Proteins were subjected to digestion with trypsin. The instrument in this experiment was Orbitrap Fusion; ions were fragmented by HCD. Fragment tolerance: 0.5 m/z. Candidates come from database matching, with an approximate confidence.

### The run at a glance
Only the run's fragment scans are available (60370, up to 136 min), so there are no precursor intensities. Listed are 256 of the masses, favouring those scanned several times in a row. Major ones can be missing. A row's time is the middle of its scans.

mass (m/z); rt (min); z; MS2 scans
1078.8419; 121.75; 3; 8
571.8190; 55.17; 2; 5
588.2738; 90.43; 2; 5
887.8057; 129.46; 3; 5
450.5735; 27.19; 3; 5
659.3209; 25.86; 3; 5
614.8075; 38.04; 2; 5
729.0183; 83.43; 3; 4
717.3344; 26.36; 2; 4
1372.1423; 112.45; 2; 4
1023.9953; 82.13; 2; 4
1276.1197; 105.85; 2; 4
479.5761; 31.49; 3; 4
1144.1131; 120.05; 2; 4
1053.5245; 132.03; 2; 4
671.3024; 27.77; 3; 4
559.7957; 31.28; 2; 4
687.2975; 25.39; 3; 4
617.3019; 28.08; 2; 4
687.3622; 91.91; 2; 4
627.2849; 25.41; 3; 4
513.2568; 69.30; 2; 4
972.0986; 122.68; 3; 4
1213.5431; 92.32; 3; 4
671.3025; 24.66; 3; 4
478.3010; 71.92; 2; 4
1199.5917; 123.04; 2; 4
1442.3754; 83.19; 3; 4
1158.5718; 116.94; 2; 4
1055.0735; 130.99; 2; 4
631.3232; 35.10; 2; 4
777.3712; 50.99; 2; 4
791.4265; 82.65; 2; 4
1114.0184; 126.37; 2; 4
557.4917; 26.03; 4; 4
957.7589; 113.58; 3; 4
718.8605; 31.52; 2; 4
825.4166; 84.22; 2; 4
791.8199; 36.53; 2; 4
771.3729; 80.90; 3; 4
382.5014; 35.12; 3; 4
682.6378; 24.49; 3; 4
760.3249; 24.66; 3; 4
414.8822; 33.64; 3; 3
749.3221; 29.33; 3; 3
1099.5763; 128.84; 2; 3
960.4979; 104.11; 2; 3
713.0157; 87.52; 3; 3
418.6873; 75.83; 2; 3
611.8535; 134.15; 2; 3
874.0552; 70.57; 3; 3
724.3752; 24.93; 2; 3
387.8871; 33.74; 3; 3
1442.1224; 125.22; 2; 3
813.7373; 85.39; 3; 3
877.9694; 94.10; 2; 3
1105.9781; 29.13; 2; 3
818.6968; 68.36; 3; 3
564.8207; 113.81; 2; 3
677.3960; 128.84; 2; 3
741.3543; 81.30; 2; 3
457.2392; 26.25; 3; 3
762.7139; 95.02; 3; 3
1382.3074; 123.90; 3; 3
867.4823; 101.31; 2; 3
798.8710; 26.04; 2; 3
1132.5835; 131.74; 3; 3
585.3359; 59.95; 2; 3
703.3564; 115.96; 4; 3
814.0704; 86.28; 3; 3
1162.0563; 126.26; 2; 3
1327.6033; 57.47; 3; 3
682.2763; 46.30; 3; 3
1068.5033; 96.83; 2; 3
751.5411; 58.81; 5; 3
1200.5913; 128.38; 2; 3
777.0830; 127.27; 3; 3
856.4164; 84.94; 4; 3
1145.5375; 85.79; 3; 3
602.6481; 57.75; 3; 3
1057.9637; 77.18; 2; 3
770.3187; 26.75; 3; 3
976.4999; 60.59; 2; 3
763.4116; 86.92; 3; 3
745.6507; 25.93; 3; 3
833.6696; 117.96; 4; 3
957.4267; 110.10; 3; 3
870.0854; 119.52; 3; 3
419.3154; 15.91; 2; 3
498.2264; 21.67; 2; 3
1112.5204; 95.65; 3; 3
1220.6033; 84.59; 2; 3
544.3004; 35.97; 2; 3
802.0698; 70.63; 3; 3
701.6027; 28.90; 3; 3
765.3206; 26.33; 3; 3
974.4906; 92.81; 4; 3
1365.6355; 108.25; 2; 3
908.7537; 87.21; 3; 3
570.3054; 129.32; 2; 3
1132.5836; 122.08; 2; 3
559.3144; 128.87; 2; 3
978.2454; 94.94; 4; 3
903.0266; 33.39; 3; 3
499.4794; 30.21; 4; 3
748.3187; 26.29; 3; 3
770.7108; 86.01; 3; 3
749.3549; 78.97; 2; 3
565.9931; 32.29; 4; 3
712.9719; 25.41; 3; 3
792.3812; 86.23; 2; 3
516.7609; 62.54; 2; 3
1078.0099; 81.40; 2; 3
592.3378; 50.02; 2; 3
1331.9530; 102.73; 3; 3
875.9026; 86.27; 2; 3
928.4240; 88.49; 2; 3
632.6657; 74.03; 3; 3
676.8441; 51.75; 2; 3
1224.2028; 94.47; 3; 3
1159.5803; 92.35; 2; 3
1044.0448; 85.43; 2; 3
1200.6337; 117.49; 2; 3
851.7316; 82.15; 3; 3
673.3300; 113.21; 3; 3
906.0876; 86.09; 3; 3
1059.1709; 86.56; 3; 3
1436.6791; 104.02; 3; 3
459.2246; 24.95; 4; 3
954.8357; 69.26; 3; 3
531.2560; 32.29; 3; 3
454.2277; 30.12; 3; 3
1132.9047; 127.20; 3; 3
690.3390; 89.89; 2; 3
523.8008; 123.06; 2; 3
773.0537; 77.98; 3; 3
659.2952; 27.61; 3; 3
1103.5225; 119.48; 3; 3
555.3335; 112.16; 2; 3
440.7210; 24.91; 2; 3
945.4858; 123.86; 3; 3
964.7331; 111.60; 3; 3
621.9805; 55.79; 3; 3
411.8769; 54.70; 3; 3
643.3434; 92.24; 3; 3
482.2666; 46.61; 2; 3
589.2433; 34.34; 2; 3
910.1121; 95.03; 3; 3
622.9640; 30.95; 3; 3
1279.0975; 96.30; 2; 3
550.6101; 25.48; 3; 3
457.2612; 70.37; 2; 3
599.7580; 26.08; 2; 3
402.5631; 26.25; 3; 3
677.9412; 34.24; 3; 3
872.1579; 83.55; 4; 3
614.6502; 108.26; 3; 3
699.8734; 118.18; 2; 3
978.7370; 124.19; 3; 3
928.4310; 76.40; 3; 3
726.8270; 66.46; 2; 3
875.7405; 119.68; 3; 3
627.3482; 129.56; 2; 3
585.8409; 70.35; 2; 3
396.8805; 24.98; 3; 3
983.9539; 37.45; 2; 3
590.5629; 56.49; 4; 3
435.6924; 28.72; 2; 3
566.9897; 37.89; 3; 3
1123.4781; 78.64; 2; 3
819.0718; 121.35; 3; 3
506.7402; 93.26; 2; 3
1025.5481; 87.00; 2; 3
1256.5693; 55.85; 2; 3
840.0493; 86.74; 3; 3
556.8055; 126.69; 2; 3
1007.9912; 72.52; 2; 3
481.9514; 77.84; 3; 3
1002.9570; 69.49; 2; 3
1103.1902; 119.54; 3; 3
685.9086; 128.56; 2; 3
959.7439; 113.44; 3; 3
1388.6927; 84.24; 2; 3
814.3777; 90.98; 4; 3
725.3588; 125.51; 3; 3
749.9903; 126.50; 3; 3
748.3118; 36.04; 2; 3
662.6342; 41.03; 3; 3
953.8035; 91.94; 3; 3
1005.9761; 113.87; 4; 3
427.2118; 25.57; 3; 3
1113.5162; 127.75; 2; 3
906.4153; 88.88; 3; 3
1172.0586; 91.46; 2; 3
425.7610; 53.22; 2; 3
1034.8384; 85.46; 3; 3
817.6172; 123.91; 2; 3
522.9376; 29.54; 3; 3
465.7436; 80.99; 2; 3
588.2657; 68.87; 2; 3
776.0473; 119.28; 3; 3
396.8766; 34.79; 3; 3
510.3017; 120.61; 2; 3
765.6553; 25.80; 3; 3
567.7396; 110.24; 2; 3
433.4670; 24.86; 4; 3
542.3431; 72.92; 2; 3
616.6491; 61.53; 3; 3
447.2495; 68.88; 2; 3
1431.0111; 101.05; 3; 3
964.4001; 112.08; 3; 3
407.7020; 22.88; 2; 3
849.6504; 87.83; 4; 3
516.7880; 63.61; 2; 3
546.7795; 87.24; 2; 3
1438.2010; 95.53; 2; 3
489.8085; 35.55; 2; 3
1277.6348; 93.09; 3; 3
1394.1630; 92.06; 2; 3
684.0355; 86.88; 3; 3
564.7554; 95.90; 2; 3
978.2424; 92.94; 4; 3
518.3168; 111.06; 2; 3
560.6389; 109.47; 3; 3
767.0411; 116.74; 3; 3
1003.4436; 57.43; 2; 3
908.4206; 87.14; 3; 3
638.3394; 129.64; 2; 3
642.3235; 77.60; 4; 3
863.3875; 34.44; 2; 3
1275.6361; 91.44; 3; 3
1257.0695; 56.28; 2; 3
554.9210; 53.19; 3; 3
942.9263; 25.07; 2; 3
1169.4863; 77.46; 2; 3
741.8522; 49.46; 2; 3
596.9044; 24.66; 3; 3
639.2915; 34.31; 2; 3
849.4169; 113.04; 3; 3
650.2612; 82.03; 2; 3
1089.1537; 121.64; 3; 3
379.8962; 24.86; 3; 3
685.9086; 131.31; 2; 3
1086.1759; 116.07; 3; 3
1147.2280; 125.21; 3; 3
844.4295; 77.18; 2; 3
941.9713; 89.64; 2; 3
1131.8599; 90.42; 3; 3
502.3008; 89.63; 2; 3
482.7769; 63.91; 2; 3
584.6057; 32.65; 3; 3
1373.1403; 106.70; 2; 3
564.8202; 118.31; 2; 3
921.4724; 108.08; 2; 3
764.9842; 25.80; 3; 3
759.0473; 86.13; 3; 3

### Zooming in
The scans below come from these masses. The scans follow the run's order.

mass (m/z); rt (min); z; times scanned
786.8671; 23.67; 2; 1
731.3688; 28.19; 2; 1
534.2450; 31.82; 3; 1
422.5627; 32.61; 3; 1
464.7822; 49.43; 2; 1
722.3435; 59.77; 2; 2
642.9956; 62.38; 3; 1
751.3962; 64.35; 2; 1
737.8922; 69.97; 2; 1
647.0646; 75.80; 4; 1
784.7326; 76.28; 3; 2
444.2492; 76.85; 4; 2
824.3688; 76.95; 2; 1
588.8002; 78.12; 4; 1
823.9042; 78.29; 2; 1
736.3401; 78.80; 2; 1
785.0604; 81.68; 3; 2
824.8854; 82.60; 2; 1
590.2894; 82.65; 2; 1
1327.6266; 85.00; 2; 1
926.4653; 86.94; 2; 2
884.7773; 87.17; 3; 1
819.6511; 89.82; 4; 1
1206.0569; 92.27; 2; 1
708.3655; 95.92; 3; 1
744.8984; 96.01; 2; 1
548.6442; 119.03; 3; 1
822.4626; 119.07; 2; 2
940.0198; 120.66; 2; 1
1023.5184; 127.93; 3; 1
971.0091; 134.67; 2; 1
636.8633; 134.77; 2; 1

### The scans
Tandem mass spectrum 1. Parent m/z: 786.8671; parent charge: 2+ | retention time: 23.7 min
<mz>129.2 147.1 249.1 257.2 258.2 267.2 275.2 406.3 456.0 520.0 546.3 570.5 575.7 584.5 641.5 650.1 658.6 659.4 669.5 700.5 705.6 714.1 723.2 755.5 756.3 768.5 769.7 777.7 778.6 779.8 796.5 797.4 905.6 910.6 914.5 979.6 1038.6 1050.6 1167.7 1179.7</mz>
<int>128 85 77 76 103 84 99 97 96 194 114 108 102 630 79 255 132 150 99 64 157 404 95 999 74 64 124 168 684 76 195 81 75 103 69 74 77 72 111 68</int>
Identified fragments:
ion	m/z
y1	147.1
y2	275.2
y3	406.3
y7	914.5
b4	546.3
b5	659.4
b6	796.5
b7	910.6
b7++	456.0
b8	1038.6
b8++	520.0
b9	1167.7
b9++	584.5
b10++	650.1
b11++	714.1
y2-H2O	257.2
y2-NH3	258.2
b5-H2O	641.5
a6	768.5
a1 or y1-H2O	129.2
b6 isotope	797.4
Peptide: RMEELHNQEMQK
Match probability: 99%

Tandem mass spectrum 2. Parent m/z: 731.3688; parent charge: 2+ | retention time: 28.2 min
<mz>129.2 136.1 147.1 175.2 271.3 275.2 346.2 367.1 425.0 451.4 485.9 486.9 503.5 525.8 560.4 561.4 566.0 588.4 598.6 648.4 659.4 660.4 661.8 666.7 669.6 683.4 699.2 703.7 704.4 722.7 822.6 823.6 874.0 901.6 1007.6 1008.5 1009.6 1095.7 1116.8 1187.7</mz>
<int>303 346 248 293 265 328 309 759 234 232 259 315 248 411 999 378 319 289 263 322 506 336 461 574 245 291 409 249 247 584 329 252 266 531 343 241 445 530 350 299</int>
Identified fragments:
ion	m/z
y1	147.1
y2	275.2
y3	346.2
b9	901.6
b9++	451.4
b11	1116.8
b12	1187.7
y1-H2O	129.2
b2-NH3	271.3
b3-H2O	367.1
parent-H2O++	722.7
Peptide: MRPGVACSVSQAQK
Match probability: 90%

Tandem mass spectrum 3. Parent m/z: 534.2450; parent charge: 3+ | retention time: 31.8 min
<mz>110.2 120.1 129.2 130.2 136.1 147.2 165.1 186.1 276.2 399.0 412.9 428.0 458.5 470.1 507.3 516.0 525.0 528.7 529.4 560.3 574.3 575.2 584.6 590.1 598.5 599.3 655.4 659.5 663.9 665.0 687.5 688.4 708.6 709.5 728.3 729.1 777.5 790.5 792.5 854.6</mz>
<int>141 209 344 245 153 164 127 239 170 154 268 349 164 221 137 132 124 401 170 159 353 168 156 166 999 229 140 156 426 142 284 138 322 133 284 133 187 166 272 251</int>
Compared with scan 1, this peptide measures about 27.99 Da heavier. Recurring here: scan 1's y1. Shifted by that mass, divided by the ion's charge: that scan's b4 to 574.3, b5 to 687.5, b7++ to 470.1, b9++ to 598.5, b10++ to 663.9.
Identified fragments:
ion	m/z
y1	147.2
y6	777.5
y11++	708.6
b4	574.3
b5	687.5
b6++	412.9
b7++	470.1
b9++	598.5
b10++	663.9
b11++	728.3
y1-H2O	129.2
b8-H2O++	525.0
parent-H2O+++	528.7
Imm-H	110.2
b4 isotope	575.2
b5 isotope	688.4
Peptide: [+27.9949]-RMEELHNQEMQK
Match probability: 75%

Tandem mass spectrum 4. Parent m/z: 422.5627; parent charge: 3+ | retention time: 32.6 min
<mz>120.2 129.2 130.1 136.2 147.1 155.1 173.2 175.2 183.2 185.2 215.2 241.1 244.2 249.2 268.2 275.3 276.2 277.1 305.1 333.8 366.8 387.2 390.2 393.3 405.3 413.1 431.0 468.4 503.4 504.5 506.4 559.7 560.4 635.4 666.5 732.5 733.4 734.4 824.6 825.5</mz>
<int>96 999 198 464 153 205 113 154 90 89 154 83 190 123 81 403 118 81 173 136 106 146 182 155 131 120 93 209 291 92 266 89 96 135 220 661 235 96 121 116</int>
Identified fragments:
ion	m/z
y1	175.2
y3	393.3
y4	506.4
y5	635.4
y6	732.5
y6++	366.8
y7++	431.0
b3	405.3
Imm-F	120.2
y6 isotope	733.4
Peptide: KEFKPEISMR with an M+1 precursor
Match probability: 90%

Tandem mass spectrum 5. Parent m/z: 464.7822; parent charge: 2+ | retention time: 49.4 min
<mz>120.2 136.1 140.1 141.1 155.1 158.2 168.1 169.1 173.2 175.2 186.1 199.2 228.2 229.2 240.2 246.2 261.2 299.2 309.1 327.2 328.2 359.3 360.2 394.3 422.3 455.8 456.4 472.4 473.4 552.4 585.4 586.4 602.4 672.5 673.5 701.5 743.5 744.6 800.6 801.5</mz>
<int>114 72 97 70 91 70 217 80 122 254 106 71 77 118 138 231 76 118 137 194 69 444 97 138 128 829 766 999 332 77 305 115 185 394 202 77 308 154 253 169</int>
Identified fragments:
ion	m/z
y1	175.2
y2	246.2
y3	359.3
y4	472.4
y5	585.4
y6	672.5
y7	743.5
y8	800.6
b2	186.1
y2-H2O	228.2
b2-H2O	168.1
b3-NH3	240.2
b4-NH3	327.2
b6-H2O	552.4
a3 or y2-NH3	229.2
parent-H2O++	455.8
y3 isotope	360.2
y4 isotope	473.4
y5 isotope	586.4
y6 isotope	673.5
y7 isotope	744.6
y8 isotope	801.5
Peptide: QGASILLAR
Match probability: 99%

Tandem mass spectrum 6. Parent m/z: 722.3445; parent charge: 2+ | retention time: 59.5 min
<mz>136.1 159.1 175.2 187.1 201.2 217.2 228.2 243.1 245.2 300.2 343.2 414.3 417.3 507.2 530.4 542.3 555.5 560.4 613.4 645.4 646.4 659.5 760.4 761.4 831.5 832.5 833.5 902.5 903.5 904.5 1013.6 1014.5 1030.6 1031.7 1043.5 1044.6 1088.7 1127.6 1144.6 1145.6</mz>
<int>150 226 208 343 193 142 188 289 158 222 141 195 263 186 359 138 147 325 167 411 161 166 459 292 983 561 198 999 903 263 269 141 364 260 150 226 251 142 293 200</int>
Identified fragments:
ion	m/z
y1	175.2
y3	417.3
y4	530.4
y5	645.4
y6	760.4
y7	831.5
y8	902.5
y9	1030.6
y10	1144.6
b2	187.1
b3	300.2
b4	414.3
b5	542.3
b6	613.4
y9-NH3	1013.6
y10-NH3	1127.6
a2	159.1
y5 isotope	646.4
y6 isotope	761.4
y7 isotope	832.5
y9-NH3 isotope	1014.5
y9 isotope	1031.7
y10 isotope	1145.6
Peptide: DALNQAADDLNQR
Match probability: 99%

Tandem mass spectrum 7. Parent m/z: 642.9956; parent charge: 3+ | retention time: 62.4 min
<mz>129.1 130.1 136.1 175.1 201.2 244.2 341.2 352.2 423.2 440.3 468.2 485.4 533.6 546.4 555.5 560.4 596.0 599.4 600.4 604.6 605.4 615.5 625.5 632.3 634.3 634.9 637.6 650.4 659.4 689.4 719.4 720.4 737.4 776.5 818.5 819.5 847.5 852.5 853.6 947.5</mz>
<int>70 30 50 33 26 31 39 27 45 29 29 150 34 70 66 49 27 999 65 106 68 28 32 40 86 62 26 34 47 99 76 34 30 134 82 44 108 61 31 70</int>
Identified fragments:
ion	m/z
y1	175.1
y7	818.5
y8	947.5
b4	440.3
b6	650.4
b7	737.4
b8	852.5
b10++	555.5
b3-NH3	352.2
a2	244.2
a3	341.2
b8 isotope	853.6
Peptide: DRPAPISDKEVDAIMNR
Match probability: 99%

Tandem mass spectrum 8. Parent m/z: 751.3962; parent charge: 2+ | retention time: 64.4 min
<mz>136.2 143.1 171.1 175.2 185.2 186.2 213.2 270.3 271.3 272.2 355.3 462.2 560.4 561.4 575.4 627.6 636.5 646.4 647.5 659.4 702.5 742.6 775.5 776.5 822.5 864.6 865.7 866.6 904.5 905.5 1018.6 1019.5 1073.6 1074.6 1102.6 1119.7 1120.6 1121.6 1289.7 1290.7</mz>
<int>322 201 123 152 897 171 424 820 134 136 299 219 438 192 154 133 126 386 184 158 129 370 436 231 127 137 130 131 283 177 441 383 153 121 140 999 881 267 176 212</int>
Identified fragments:
ion	m/z
y1	175.2
y4	462.2
y5	575.4
y6	646.4
y7	775.5
y8	904.5
y9	1018.6
y10	1119.7
y10++	560.4
y12	1289.7
b2	213.2
b3	270.3
y10-NH3	1102.6
y12-H2O++	636.5
a2	185.2
a4	355.3
parent-H2O++	742.6
y6 isotope	647.5
y7 isotope	776.5
y8 isotope	905.5
y10 isotope	1120.6
Peptide: VIGITNEEAIS[+27.9949]TAR
Match probability: 60%
Other possibilities: VIGITNEEAIST[+27.9949]AR (30%)
The peaks do not settle the modification site.

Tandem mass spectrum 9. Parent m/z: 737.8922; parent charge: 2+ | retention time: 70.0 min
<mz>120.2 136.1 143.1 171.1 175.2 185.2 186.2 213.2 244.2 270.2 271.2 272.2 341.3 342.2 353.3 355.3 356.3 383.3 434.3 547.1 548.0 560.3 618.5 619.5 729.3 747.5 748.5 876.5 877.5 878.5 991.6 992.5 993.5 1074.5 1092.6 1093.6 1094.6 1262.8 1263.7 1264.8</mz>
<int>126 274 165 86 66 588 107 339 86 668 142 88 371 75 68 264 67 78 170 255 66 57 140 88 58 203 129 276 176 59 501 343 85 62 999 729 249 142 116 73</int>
Identified fragments:
ion	m/z
y1	175.2
y4	434.3
y6	618.5
y7	747.5
y8	876.5
y9	991.6
y10	1092.6
y10++	547.1
y12	1262.8
b2	213.2
b3	270.2
b4	383.3
y10-H2O	1074.5
a2	185.2
a4	355.3
y8 isotope	877.5
y9 isotope	992.5
y10 isotope	1093.6
y12 isotope	1263.7
Peptide: VIGITN[+0.9840]EEAISTAR
Match probability: 90%

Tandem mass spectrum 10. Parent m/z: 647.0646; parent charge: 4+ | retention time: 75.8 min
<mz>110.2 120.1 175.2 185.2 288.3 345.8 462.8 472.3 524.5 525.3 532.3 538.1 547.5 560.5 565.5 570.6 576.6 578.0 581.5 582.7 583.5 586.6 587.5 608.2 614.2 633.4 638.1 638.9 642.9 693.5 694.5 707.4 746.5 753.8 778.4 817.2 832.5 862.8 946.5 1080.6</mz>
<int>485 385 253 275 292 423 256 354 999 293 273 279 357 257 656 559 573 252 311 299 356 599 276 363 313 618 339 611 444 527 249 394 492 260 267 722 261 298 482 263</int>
Identified fragments:
ion	m/z
y1	175.2
y5	532.3
y6	633.4
y7	746.5
y9	946.5
y11++	586.6
y21+++	778.4
y22+++	817.2
b10++	565.5
b11++	638.9
b12++	707.4
b14+++	547.5
b15+++	576.6
b16+++	614.2
y11-H2O++ or y15+++	578.0
parent-H2O++++	642.9
Imm-H	110.2
Imm-F	120.1
Peptide: HDADRVCGFQFHPESILTTQGAR
Match probability: 90%

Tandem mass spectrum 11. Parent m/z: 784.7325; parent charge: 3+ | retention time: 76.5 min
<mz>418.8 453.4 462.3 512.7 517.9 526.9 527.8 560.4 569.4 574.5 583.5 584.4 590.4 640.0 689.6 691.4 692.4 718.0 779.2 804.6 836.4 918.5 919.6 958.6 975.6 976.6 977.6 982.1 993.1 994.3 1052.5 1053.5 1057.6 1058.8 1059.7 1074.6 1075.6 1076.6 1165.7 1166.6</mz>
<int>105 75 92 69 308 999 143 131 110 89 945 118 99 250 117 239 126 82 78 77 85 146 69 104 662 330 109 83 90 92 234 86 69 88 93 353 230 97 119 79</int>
Identified fragments:
ion	m/z
y5	590.4
y6	691.4
y7	804.6
y8	918.5
y9	975.6
y10	1074.6
b7	836.4
b7++	418.8
b8++	462.3
b9	1052.5
b9++	526.9
b10	1165.7
b10++	583.5
b11++	640.0
b12++	689.6
b13++	718.0
y9-NH3	958.6
y10-NH3	1057.6
b10-H2O++	574.5
parent-H2O+++	779.2
y6 isotope	692.4
y8 isotope	919.6
y9 isotope	976.6
b9 isotope	1053.5
y10 isotope	1075.6
b10 isotope	1166.6
Peptide: RHNNQGESELIVGNLTLNMGR
Match probability: 99%

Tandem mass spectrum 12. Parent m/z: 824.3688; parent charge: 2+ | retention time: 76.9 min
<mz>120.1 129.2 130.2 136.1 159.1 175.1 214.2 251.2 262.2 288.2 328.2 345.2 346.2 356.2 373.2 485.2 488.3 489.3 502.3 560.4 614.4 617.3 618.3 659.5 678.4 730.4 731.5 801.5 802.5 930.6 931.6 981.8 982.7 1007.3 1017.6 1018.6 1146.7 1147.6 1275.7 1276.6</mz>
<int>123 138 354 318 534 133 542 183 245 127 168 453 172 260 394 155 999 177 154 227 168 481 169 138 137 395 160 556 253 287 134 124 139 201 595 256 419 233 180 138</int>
Identified fragments:
ion	m/z
y1	175.1
y2	262.2
y4	488.3
y5	617.3
y6	730.4
y7	801.5
y8	930.6
y9	1017.6
y10	1146.7
y11	1275.7
b2	373.2
b3	502.3
b2-NH3	356.2
b3-NH3	485.2
a2	345.2
y4 isotope	489.3
y5 isotope	618.3
y6 isotope	731.5
y7 isotope	802.5
y8 isotope	931.6
y9 isotope	1018.6
y10 isotope	1147.6
y11 isotope	1276.6
Peptide: WWEESEALEPESR
Match probability: 99%

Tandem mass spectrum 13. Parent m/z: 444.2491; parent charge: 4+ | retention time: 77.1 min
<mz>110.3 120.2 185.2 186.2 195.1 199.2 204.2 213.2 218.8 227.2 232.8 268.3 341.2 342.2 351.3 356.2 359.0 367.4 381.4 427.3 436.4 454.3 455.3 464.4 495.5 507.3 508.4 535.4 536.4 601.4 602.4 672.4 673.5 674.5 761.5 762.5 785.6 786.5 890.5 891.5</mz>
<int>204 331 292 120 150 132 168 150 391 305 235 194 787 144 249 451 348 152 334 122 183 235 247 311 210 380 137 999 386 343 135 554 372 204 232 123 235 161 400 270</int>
Identified fragments:
ion	m/z
y2	204.2
y3	341.2
y4	454.3
y5	601.4
y6	672.4
y7	785.6
y9++	507.3
b3	351.3
b4	464.4
b4++	232.8
b5	535.4
b5++	268.3
b7	761.5
b7++	381.4
b8	890.5
b9++	495.5
y4-H2O or a4	436.4
Imm-H	110.3
Imm-F	120.2
b5 isotope	536.4
y5 isotope	602.4
b7 isotope	762.5
b8 isotope	891.5
Peptide: RHGLAPEEVLAFIHGK
Match probability: 99%

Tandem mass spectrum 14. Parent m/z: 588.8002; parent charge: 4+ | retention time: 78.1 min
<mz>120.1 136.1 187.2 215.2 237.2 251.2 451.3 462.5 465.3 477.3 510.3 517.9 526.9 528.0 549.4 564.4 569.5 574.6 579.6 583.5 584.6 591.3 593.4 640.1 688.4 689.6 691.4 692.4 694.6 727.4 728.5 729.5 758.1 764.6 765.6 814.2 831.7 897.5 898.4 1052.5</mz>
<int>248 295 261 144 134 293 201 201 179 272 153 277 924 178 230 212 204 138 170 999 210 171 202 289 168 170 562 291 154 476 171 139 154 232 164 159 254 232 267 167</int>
Same neutral mass as scan 11, at another charge, but 2 min later. Shared peaks include that scan's b8++, b9, b9++, b10++, b11++, b12++ and y6.
Identified fragments:
ion	m/z
y4	477.3
y6	691.4
b8++	462.5
b9	1052.5
b9++	526.9
b10++	583.5
b11++	640.1
b12++	689.6
b15++	831.7
y6 isotope	692.4
Peptide: RHNNQGESELIVGNLTLNMGR
Match probability: 90%

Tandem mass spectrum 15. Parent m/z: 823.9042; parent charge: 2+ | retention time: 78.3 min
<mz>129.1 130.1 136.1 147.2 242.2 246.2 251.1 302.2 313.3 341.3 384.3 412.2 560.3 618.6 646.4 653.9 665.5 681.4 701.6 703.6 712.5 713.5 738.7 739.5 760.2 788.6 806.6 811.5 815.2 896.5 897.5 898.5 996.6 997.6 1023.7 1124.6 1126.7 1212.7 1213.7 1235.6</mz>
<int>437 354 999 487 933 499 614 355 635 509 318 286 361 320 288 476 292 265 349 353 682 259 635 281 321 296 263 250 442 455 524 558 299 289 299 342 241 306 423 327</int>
Identified fragments:
ion	m/z
y1	147.2
y2	246.2
y10	1235.6
y10++	618.6
y11++	653.9
y12++	703.6
y13++	760.2
y14++	788.6
b2	129.1
b3	242.2
b4	341.3
b5	412.2
b7	646.4
b11	1124.6
a4	313.3
a5	384.3
parent-H2O++	815.2
Imm-Y	136.1
Peptide: AGLVAPDETTFNYVK with a sodium ion in place of a proton (+21.982 Da) (unlocalised)
Match probability: 90%

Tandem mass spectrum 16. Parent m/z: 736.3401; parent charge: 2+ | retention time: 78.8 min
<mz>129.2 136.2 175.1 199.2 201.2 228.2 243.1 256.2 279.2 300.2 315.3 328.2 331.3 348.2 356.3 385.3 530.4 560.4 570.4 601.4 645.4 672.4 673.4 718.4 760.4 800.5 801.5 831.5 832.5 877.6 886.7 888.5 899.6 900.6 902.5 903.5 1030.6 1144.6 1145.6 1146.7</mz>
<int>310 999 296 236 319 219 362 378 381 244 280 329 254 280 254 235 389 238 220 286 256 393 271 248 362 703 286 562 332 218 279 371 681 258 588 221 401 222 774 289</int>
Against scan 6, the neutral mass is about 27.99 Da heavier. The peaks in common include that scan's y1, y4, y5, y6, y7, y8, y9 and y10. Shifted by that mass: that scan's b3 to 328.2, b5 to 570.4.
Identified fragments:
ion	m/z
y1	175.1
y4	530.4
y5	645.4
y6	760.4
y7	831.5
y8	902.5
y9	1030.6
y10	1144.6
b3	328.2
b5	570.4
a3	300.2
y7 isotope	832.5
y8 isotope	903.5
Peptide: [+27.9949]-DALNQAADDLNQR
Match probability: 75%

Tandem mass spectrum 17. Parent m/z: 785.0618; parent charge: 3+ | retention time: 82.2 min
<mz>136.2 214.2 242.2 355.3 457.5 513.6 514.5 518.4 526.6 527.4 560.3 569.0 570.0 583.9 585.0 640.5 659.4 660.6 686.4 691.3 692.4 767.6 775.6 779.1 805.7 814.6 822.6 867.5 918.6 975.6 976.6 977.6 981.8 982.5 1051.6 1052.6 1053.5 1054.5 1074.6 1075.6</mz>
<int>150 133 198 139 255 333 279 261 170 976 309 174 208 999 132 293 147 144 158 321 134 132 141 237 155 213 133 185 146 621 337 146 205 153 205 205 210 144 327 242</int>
Identified fragments:
ion	m/z
y6	691.3
y8	918.6
y9	975.6
y10	1074.6
b9	1053.5
b9++	527.4
b10++	583.9
b11++	640.5
b14++	775.6
y2-H2O	214.2
y15-H2O++	814.6
parent-H2O+++	779.1
y6 isotope	692.4
y9 isotope	976.6
b9 isotope	1054.5
y10 isotope	1075.6
Peptide: RHNN[+0.9840]QGESELIVGNLTLNMGR
Match probability: 35%
Other possibilities: RHN[+0.9840]NQGESELIVGNLTLNMGR (35%); RHNNQ[+0.9840]GESELIVGNLTLNMGR (10%)
The peaks do not settle the modification site.

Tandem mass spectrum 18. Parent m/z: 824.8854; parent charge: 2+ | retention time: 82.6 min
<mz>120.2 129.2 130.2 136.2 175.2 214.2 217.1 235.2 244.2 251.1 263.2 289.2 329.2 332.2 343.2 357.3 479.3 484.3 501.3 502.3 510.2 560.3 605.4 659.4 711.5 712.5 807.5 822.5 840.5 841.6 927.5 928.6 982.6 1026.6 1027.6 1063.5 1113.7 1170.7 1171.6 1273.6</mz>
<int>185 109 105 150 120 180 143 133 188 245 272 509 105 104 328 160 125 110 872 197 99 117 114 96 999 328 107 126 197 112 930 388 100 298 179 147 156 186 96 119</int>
Identified fragments:
ion	m/z
y1	175.2
y2	289.2
y4	501.3
y6	711.5
y7	840.5
y8	927.5
y9	1026.6
y10	1113.7
y11	1170.7
y12	1273.6
b2	263.2
b4	479.3
y4-NH3	484.3
y7-H2O	822.5
b6-H2O	605.4
a2	235.2
y4 isotope	502.3
y6 isotope	712.5
y7 isotope	841.6
y8 isotope	928.6
y9 isotope	1027.6
y11 isotope	1171.6
Peptide: FDICGSVSEPIPDNR
Match probability: 90%

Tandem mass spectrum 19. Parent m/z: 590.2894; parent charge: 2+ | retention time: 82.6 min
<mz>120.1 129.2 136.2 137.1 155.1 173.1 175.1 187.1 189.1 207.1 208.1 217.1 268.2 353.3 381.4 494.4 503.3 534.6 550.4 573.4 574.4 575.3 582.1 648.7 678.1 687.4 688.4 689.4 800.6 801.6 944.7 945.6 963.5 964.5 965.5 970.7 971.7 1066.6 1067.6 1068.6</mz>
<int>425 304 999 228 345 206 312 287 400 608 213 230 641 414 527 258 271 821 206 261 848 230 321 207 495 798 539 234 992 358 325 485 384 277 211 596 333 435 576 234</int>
Identified fragments:
ion	m/z
y9	963.5
y10	1066.6
b2	217.1
y1-H2O	129.2
a2	189.1
parent-NH3++	582.1
y9 isotope	964.5
Peptide: ICCDLDVLASK
Match probability: 60%

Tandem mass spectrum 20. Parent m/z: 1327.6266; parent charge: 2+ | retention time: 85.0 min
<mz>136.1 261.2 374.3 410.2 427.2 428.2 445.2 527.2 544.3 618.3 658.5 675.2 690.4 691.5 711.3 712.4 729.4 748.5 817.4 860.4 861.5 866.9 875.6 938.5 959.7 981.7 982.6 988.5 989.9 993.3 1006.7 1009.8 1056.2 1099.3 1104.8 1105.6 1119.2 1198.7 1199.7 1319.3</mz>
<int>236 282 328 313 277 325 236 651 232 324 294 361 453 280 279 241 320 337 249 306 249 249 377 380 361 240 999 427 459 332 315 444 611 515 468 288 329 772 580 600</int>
Identified fragments:
ion	m/z
y2	261.2
y3	374.3
y5	618.3
y19++	1056.2
b4	445.2
b5	544.3
b6	675.2
b8	817.4
y15-H2O++	866.9
y18-H2O++	981.7
b4-H2O	427.2
b4-NH3	428.2
b5-NH3	527.2
b6-NH3	658.5
b7-NH3 or y6-NH3	729.4
Peptide: QSTQVMAASMSAFDPLKN[+0.9840]QDEINK
Match probability: 25%
Other possibilities: QSTQVMAASMSAFDPLKNQ[+0.9840]DEINK (10%); QSTQVMAASMSAFDPLKNQDEINK with an M+1 precursor (5%)

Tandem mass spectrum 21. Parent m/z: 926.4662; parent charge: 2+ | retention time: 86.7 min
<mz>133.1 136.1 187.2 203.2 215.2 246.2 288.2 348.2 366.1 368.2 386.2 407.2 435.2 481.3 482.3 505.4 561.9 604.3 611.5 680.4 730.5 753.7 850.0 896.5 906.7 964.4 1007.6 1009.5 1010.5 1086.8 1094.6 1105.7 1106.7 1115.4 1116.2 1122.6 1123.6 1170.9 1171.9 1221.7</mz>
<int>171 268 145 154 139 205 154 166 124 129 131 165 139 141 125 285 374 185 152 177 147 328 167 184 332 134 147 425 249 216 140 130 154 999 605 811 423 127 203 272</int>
Identified fragments:
ion	m/z
y1	133.1
y2	246.2
y7	730.5
b3	366.1
b6	680.4
b8	896.5
b9	1009.5
b9++	505.4
b10	1122.6
b10++	561.9
b11	1221.7
b11++	611.5
b14++	753.7
b3-H2O	348.2
a10	1094.6
b9 isotope	1010.5
b10 isotope	1123.6
Peptide: HNNQGESELIVGNLTLN
Match probability: 99%

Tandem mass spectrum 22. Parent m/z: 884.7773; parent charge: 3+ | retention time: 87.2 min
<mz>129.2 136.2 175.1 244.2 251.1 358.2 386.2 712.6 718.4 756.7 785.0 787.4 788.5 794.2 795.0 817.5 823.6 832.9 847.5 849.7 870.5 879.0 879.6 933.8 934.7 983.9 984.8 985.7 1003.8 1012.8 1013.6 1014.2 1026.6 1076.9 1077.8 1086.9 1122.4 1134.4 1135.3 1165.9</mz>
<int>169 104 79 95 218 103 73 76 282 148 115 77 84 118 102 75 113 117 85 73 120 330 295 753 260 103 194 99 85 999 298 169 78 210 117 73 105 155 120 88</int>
Identified fragments:
ion	m/z
y1	175.1
y13++	785.0
y16++	933.8
y17++	983.9
y18++	1012.8
y19++	1076.9
y19+++	718.4
y20++	1134.4
y20+++	756.7
y21+++	794.2
b3	386.2
b4++	251.1
b7	787.4
a3	358.2
parent-H2O+++	879.0
Imm-Y	136.2
Peptide: [+27.9949]-EDLDKGTPTVISRPESEFTAIYR
Match probability: 30%

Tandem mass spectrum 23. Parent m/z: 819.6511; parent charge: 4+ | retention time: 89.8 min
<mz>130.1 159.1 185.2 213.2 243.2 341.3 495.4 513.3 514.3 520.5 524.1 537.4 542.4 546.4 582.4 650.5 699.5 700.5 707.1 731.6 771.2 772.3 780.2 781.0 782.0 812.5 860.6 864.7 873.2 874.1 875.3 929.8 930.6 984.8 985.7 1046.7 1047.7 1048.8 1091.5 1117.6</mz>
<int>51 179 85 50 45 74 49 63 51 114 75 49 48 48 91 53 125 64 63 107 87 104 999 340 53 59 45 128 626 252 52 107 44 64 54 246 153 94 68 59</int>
Identified fragments:
ion	m/z
y6	699.5
y7	812.5
y9	1046.7
y9++	524.1
y10	1117.6
y13++	731.6
y14++	780.2
y14+++	520.5
y15++	873.2
y15+++	582.4
y16++	929.8
b2	213.2
b3	341.3
b5	542.4
b7	772.3
b10	1091.5
y1-NH3	130.1
y2-NH3	243.2
y14-H2O++	771.2
a2	185.2
Imm-W	159.1
y6 isotope	700.5
y9 isotope	1047.7
Peptide: VIQNSTECTDAQQIWPGTWAPHIGNMHLK
Match probability: 90%

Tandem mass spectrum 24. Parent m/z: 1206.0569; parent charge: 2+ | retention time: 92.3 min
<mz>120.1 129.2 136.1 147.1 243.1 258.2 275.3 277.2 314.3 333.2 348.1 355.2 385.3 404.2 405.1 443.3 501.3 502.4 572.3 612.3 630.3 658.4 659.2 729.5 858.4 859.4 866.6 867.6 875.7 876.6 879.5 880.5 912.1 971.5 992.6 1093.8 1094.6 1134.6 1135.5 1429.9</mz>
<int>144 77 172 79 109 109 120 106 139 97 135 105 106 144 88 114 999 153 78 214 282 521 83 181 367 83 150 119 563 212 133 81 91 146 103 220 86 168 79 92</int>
Identified fragments:
ion	m/z
y1	147.1
y2	275.3
y3	404.2
y4	501.3
y5	630.3
y6	729.5
y7	858.4
y8	971.5
y9	1134.6
b2	243.1
b3	314.3
y1-H2O	129.2
y2-NH3	258.2
y5-H2O	612.3
b4-H2O	443.3
b5-H2O	572.3
Imm-F	120.1
Imm-Y	136.1
y4 isotope	502.4
y7 isotope	859.4
y9 isotope	1135.5
Peptide: ELAFEQMNNAEYIEVEPEQK
Match probability: 99%

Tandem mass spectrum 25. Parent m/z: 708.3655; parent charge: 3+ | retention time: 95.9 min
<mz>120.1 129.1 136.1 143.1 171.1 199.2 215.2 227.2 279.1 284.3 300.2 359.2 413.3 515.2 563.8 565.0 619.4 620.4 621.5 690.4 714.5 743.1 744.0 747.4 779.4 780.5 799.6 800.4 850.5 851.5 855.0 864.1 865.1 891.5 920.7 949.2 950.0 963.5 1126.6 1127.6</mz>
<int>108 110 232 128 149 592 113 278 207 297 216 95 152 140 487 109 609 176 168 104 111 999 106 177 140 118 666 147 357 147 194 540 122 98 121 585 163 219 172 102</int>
Identified fragments:
ion	m/z
y3	359.2
y5	619.4
y6	747.4
y7	850.5
y8	963.5
y9	1126.6
y9++	563.8
y12++	714.5
y13++	743.1
y14++	799.6
y15++	864.1
y16++	920.7
y17++	949.2
b2	227.2
b3	284.3
y15-H2O++	855.0
a2	199.2
Imm-Y	136.1
y5 isotope	620.4
y7 isotope	851.5
y9 isotope	1127.6
Peptide: LLGLEIGADDYICKPYSPR
Match probability: 90%

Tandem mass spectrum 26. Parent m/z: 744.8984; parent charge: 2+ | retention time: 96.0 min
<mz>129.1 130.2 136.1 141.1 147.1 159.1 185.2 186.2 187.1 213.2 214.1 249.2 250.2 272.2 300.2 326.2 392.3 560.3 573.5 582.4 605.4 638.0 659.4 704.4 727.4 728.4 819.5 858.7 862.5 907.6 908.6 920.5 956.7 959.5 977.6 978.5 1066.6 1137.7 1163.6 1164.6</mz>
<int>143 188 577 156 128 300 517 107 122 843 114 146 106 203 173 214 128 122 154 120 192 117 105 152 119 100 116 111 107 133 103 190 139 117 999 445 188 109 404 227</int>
Identified fragments:
ion	m/z
y1	147.1
y2	250.2
y4	392.3
y6	605.4
y7	704.4
y8	819.5
y9	920.5
y10	977.6
y11	1163.6
y11++	582.4
b2	213.2
b3	326.2
y1-H2O	129.1
y1-NH3	130.2
y10-H2O	959.5
y11-H2O++	573.5
a2	185.2
Imm-W	159.1
y10 isotope	978.5
y11 isotope	1164.6
Peptide: LVIWGTDVNVAACK
Match probability: 90%

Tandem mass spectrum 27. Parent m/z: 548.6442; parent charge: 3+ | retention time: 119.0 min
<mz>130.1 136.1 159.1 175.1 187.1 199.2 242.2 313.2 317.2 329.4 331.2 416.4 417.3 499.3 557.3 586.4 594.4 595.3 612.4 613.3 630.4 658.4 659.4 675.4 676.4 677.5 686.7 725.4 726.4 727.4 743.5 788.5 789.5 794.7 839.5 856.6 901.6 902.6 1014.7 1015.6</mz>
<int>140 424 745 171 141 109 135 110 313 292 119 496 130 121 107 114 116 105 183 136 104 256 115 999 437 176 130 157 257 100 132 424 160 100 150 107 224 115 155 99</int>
Identified fragments:
ion	m/z
y1	175.1
y3	317.2
y4	416.4
y6	675.4
y7	788.5
y8	901.6
y9	1014.7
b2	187.1
b6	630.4
b7	743.5
b8	856.6
y6-NH3	658.4
b5-H2O	499.3
b6-H2O	612.4
b7-H2O	725.4
b8-NH3	839.5
a2	159.1
b14-H2O++ or b7-NH3	726.4
y4 isotope	417.3
y6-NH3 isotope	659.4
y6 isotope	676.4
y7 isotope	789.5
y8 isotope	902.6
y9 isotope	1015.6
Peptide: SVDNTLLLIQMVAAR
Match probability: 99%

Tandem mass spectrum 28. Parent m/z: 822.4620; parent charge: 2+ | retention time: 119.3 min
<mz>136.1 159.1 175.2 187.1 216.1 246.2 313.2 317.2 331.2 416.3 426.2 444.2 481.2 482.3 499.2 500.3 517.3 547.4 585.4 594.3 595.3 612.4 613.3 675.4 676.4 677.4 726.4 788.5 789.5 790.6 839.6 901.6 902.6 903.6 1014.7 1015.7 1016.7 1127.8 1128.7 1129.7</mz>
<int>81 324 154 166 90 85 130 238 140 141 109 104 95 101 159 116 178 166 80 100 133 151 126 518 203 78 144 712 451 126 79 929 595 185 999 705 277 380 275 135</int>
The same neutral mass as scan 27, at another charge and at about the same time. Shared peaks include scan 27's b2, y1, y3, y6, y7, y8 and y9.
Identified fragments:
ion	m/z
y1	175.2
y2	246.2
y3	317.2
y5	547.4
y6	675.4
y7	788.5
y8	901.6
y9	1014.7
y10	1127.8
b2	187.1
b5	517.3
b5-H2O	499.2
b6-H2O	612.4
b7-NH3	726.4
b8-NH3	839.6
a2	159.1
b4 or y4	416.3
y6 isotope	676.4
y7 isotope	789.5
y8 isotope	902.6
y9 isotope	1015.7
y10 isotope	1128.7
Peptide: SVDNTLLLIQMVAAR
Match probability: 99%

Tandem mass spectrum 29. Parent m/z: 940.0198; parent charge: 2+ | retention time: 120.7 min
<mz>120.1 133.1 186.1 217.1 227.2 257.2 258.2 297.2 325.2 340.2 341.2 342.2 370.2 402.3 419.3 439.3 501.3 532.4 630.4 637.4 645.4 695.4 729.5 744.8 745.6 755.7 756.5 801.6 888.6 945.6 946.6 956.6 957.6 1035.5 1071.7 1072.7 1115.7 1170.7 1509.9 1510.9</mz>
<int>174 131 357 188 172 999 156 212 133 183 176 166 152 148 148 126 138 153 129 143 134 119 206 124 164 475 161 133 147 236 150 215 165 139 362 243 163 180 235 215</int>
Identified fragments:
ion	m/z
y3	402.3
y4	501.3
y5	630.4
y6	729.5
y8	956.6
y9	1071.7
y10	1170.7
y13	1509.9
y13++	755.7
b2	186.1
b3	257.2
b4	370.2
a5	439.3
y8 isotope	957.6
y9 isotope	1072.7
y13 isotope	1510.9
Peptide: GQALPELVDQVVEVVQR
Match probability: 99%

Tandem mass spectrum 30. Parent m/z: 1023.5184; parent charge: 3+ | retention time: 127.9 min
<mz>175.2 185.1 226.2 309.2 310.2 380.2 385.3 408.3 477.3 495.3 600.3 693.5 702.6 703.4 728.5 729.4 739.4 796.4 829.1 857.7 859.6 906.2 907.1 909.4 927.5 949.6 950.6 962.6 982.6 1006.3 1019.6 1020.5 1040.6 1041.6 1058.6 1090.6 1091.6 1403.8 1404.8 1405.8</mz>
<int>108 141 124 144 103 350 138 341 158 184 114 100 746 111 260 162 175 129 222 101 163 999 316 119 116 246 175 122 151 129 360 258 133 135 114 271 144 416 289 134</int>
Identified fragments:
ion	m/z
y1	175.2
y6	728.5
y7	859.6
y8	962.6
y9	1019.6
y10	1090.6
y13	1403.8
y13++	702.6
y16++	829.1
y17++	857.7
y18++	906.2
y19++	949.6
y20++	1006.3
b2	185.1
b9	927.5
b10	1058.6
b6-H2O	600.3
b8-H2O	796.4
b10-H2O	1040.6
b10-NH3	1041.6
y9 isotope	1020.5
y10 isotope	1091.6
y13 isotope	1404.8
Peptide: LATMSNPVLMLSPGPGVPSEAGCMPELLTR
Match probability: 90%

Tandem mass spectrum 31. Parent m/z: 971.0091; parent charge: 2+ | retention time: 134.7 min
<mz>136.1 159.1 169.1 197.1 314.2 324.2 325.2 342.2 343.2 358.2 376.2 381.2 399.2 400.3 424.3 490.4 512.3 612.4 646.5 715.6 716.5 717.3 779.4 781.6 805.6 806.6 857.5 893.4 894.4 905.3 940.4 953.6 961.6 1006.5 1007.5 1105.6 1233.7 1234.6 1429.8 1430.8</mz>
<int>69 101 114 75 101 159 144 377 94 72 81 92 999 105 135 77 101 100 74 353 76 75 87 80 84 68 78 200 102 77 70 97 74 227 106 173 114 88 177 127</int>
Identified fragments:
ion	m/z
y4	376.2
y5	490.4
y8	779.4
y9	893.4
y10	1006.5
y11	1105.6
y13	1233.7
y15	1429.8
y15++	715.6
b3	342.2
b4	399.2
b5	512.3
y4-H2O	358.2
b3-H2O	324.2
b4-H2O	381.2
a3	314.2
b4 isotope	400.3
y9 isotope	894.4
y10 isotope	1007.5
y13 isotope	1234.6
y15 isotope	1430.8
Peptide: [+27.9949]-ISLGLPVGAVINCADNTGAK
Match probability: 35%

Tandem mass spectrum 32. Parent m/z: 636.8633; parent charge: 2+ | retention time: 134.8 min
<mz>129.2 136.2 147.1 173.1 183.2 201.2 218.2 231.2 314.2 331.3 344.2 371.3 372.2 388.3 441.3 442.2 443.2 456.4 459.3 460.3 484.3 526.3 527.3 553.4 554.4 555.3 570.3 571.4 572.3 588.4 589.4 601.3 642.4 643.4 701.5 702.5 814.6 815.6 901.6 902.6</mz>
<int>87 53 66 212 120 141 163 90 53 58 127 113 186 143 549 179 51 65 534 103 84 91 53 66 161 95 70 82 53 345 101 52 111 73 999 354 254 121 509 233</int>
Identified fragments:
ion	m/z
y1	147.1
y2	218.2
y3	331.3
y4	388.3
y6	588.4
y7	701.5
y8	814.6
y9	901.6
b3	372.2
y1-H2O	129.2
y2-NH3	201.2
y3-NH3	314.2
y4-NH3	371.3
y6-H2O	570.3
y6-NH3	571.4
b5-H2O	554.4
a2	231.2
a3	344.2
b4-H2O or y5-H2O	441.3
y5 or b4	459.3
y6 isotope	589.4
y7 isotope	702.5
y8 isotope	815.6
y9 isotope	902.6
Peptide: [-17.0265]-QFISILEAGIAK
Match probability: 99%

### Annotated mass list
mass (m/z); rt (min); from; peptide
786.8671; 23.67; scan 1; RMEELHNQEMQK
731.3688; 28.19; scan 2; MRPGVACSVSQAQK
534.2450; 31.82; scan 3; [+27.9949]-RMEELHNQEMQK (uncertain)
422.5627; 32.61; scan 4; KEFKPEISMR with an M+1 precursor
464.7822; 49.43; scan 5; QGASILLAR
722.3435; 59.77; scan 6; DALNQAADDLNQR
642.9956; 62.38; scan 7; DRPAPISDKEVDAIMNR
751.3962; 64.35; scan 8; VIGITNEEAIS[+27.9949]TAR (site uncertain)
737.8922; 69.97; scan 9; VIGITN[+0.9840]EEAISTAR
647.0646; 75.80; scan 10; HDADRVCGFQFHPESILTTQGAR
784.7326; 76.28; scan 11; RHNNQGESELIVGNLTLNMGR
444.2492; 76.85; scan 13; RHGLAPEEVLAFIHGK
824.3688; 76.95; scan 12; WWEESEALEPESR
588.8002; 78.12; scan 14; RHNNQGESELIVGNLTLNMGR
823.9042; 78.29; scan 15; AGLVAPDETTFNYVK + a sodium ion in place of a proton (+21.982 Da) (site open)
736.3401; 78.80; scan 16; [+27.9949]-DALNQAADDLNQR (uncertain)
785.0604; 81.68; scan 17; RHNN[+0.9840]QGESELIVGNLTLNMGR (site uncertain)
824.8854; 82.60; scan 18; FDICGSVSEPIPDNR
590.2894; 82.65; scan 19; ICCDLDVLASK (uncertain)
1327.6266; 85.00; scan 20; QSTQVMAASMSAFDPLKN[+0.9840]QDEINK (only a guess)
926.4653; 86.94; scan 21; HNNQGESELIVGNLTLN
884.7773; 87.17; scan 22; [+27.9949]-EDLDKGTPTVISRPESEFTAIYR (only a guess)
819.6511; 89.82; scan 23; VIQNSTECTDAQQIWPGTWAPHIGNMHLK
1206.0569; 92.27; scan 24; ELAFEQMNNAEYIEVEPEQK
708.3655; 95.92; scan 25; LLGLEIGADDYICKPYSPR
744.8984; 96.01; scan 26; LVIWGTDVNVAACK
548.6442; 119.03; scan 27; SVDNTLLLIQMVAAR
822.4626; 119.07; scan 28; SVDNTLLLIQMVAAR
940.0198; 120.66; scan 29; GQALPELVDQVVEVVQR
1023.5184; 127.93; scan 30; LATMSNPVLMLSPGPGVPSEAGCMPELLTR
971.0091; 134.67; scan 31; [+27.9949]-ISLGLPVGAVINCADNTGAK (only a guess)
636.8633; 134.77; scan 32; [-17.0265]-QFISILEAGIAK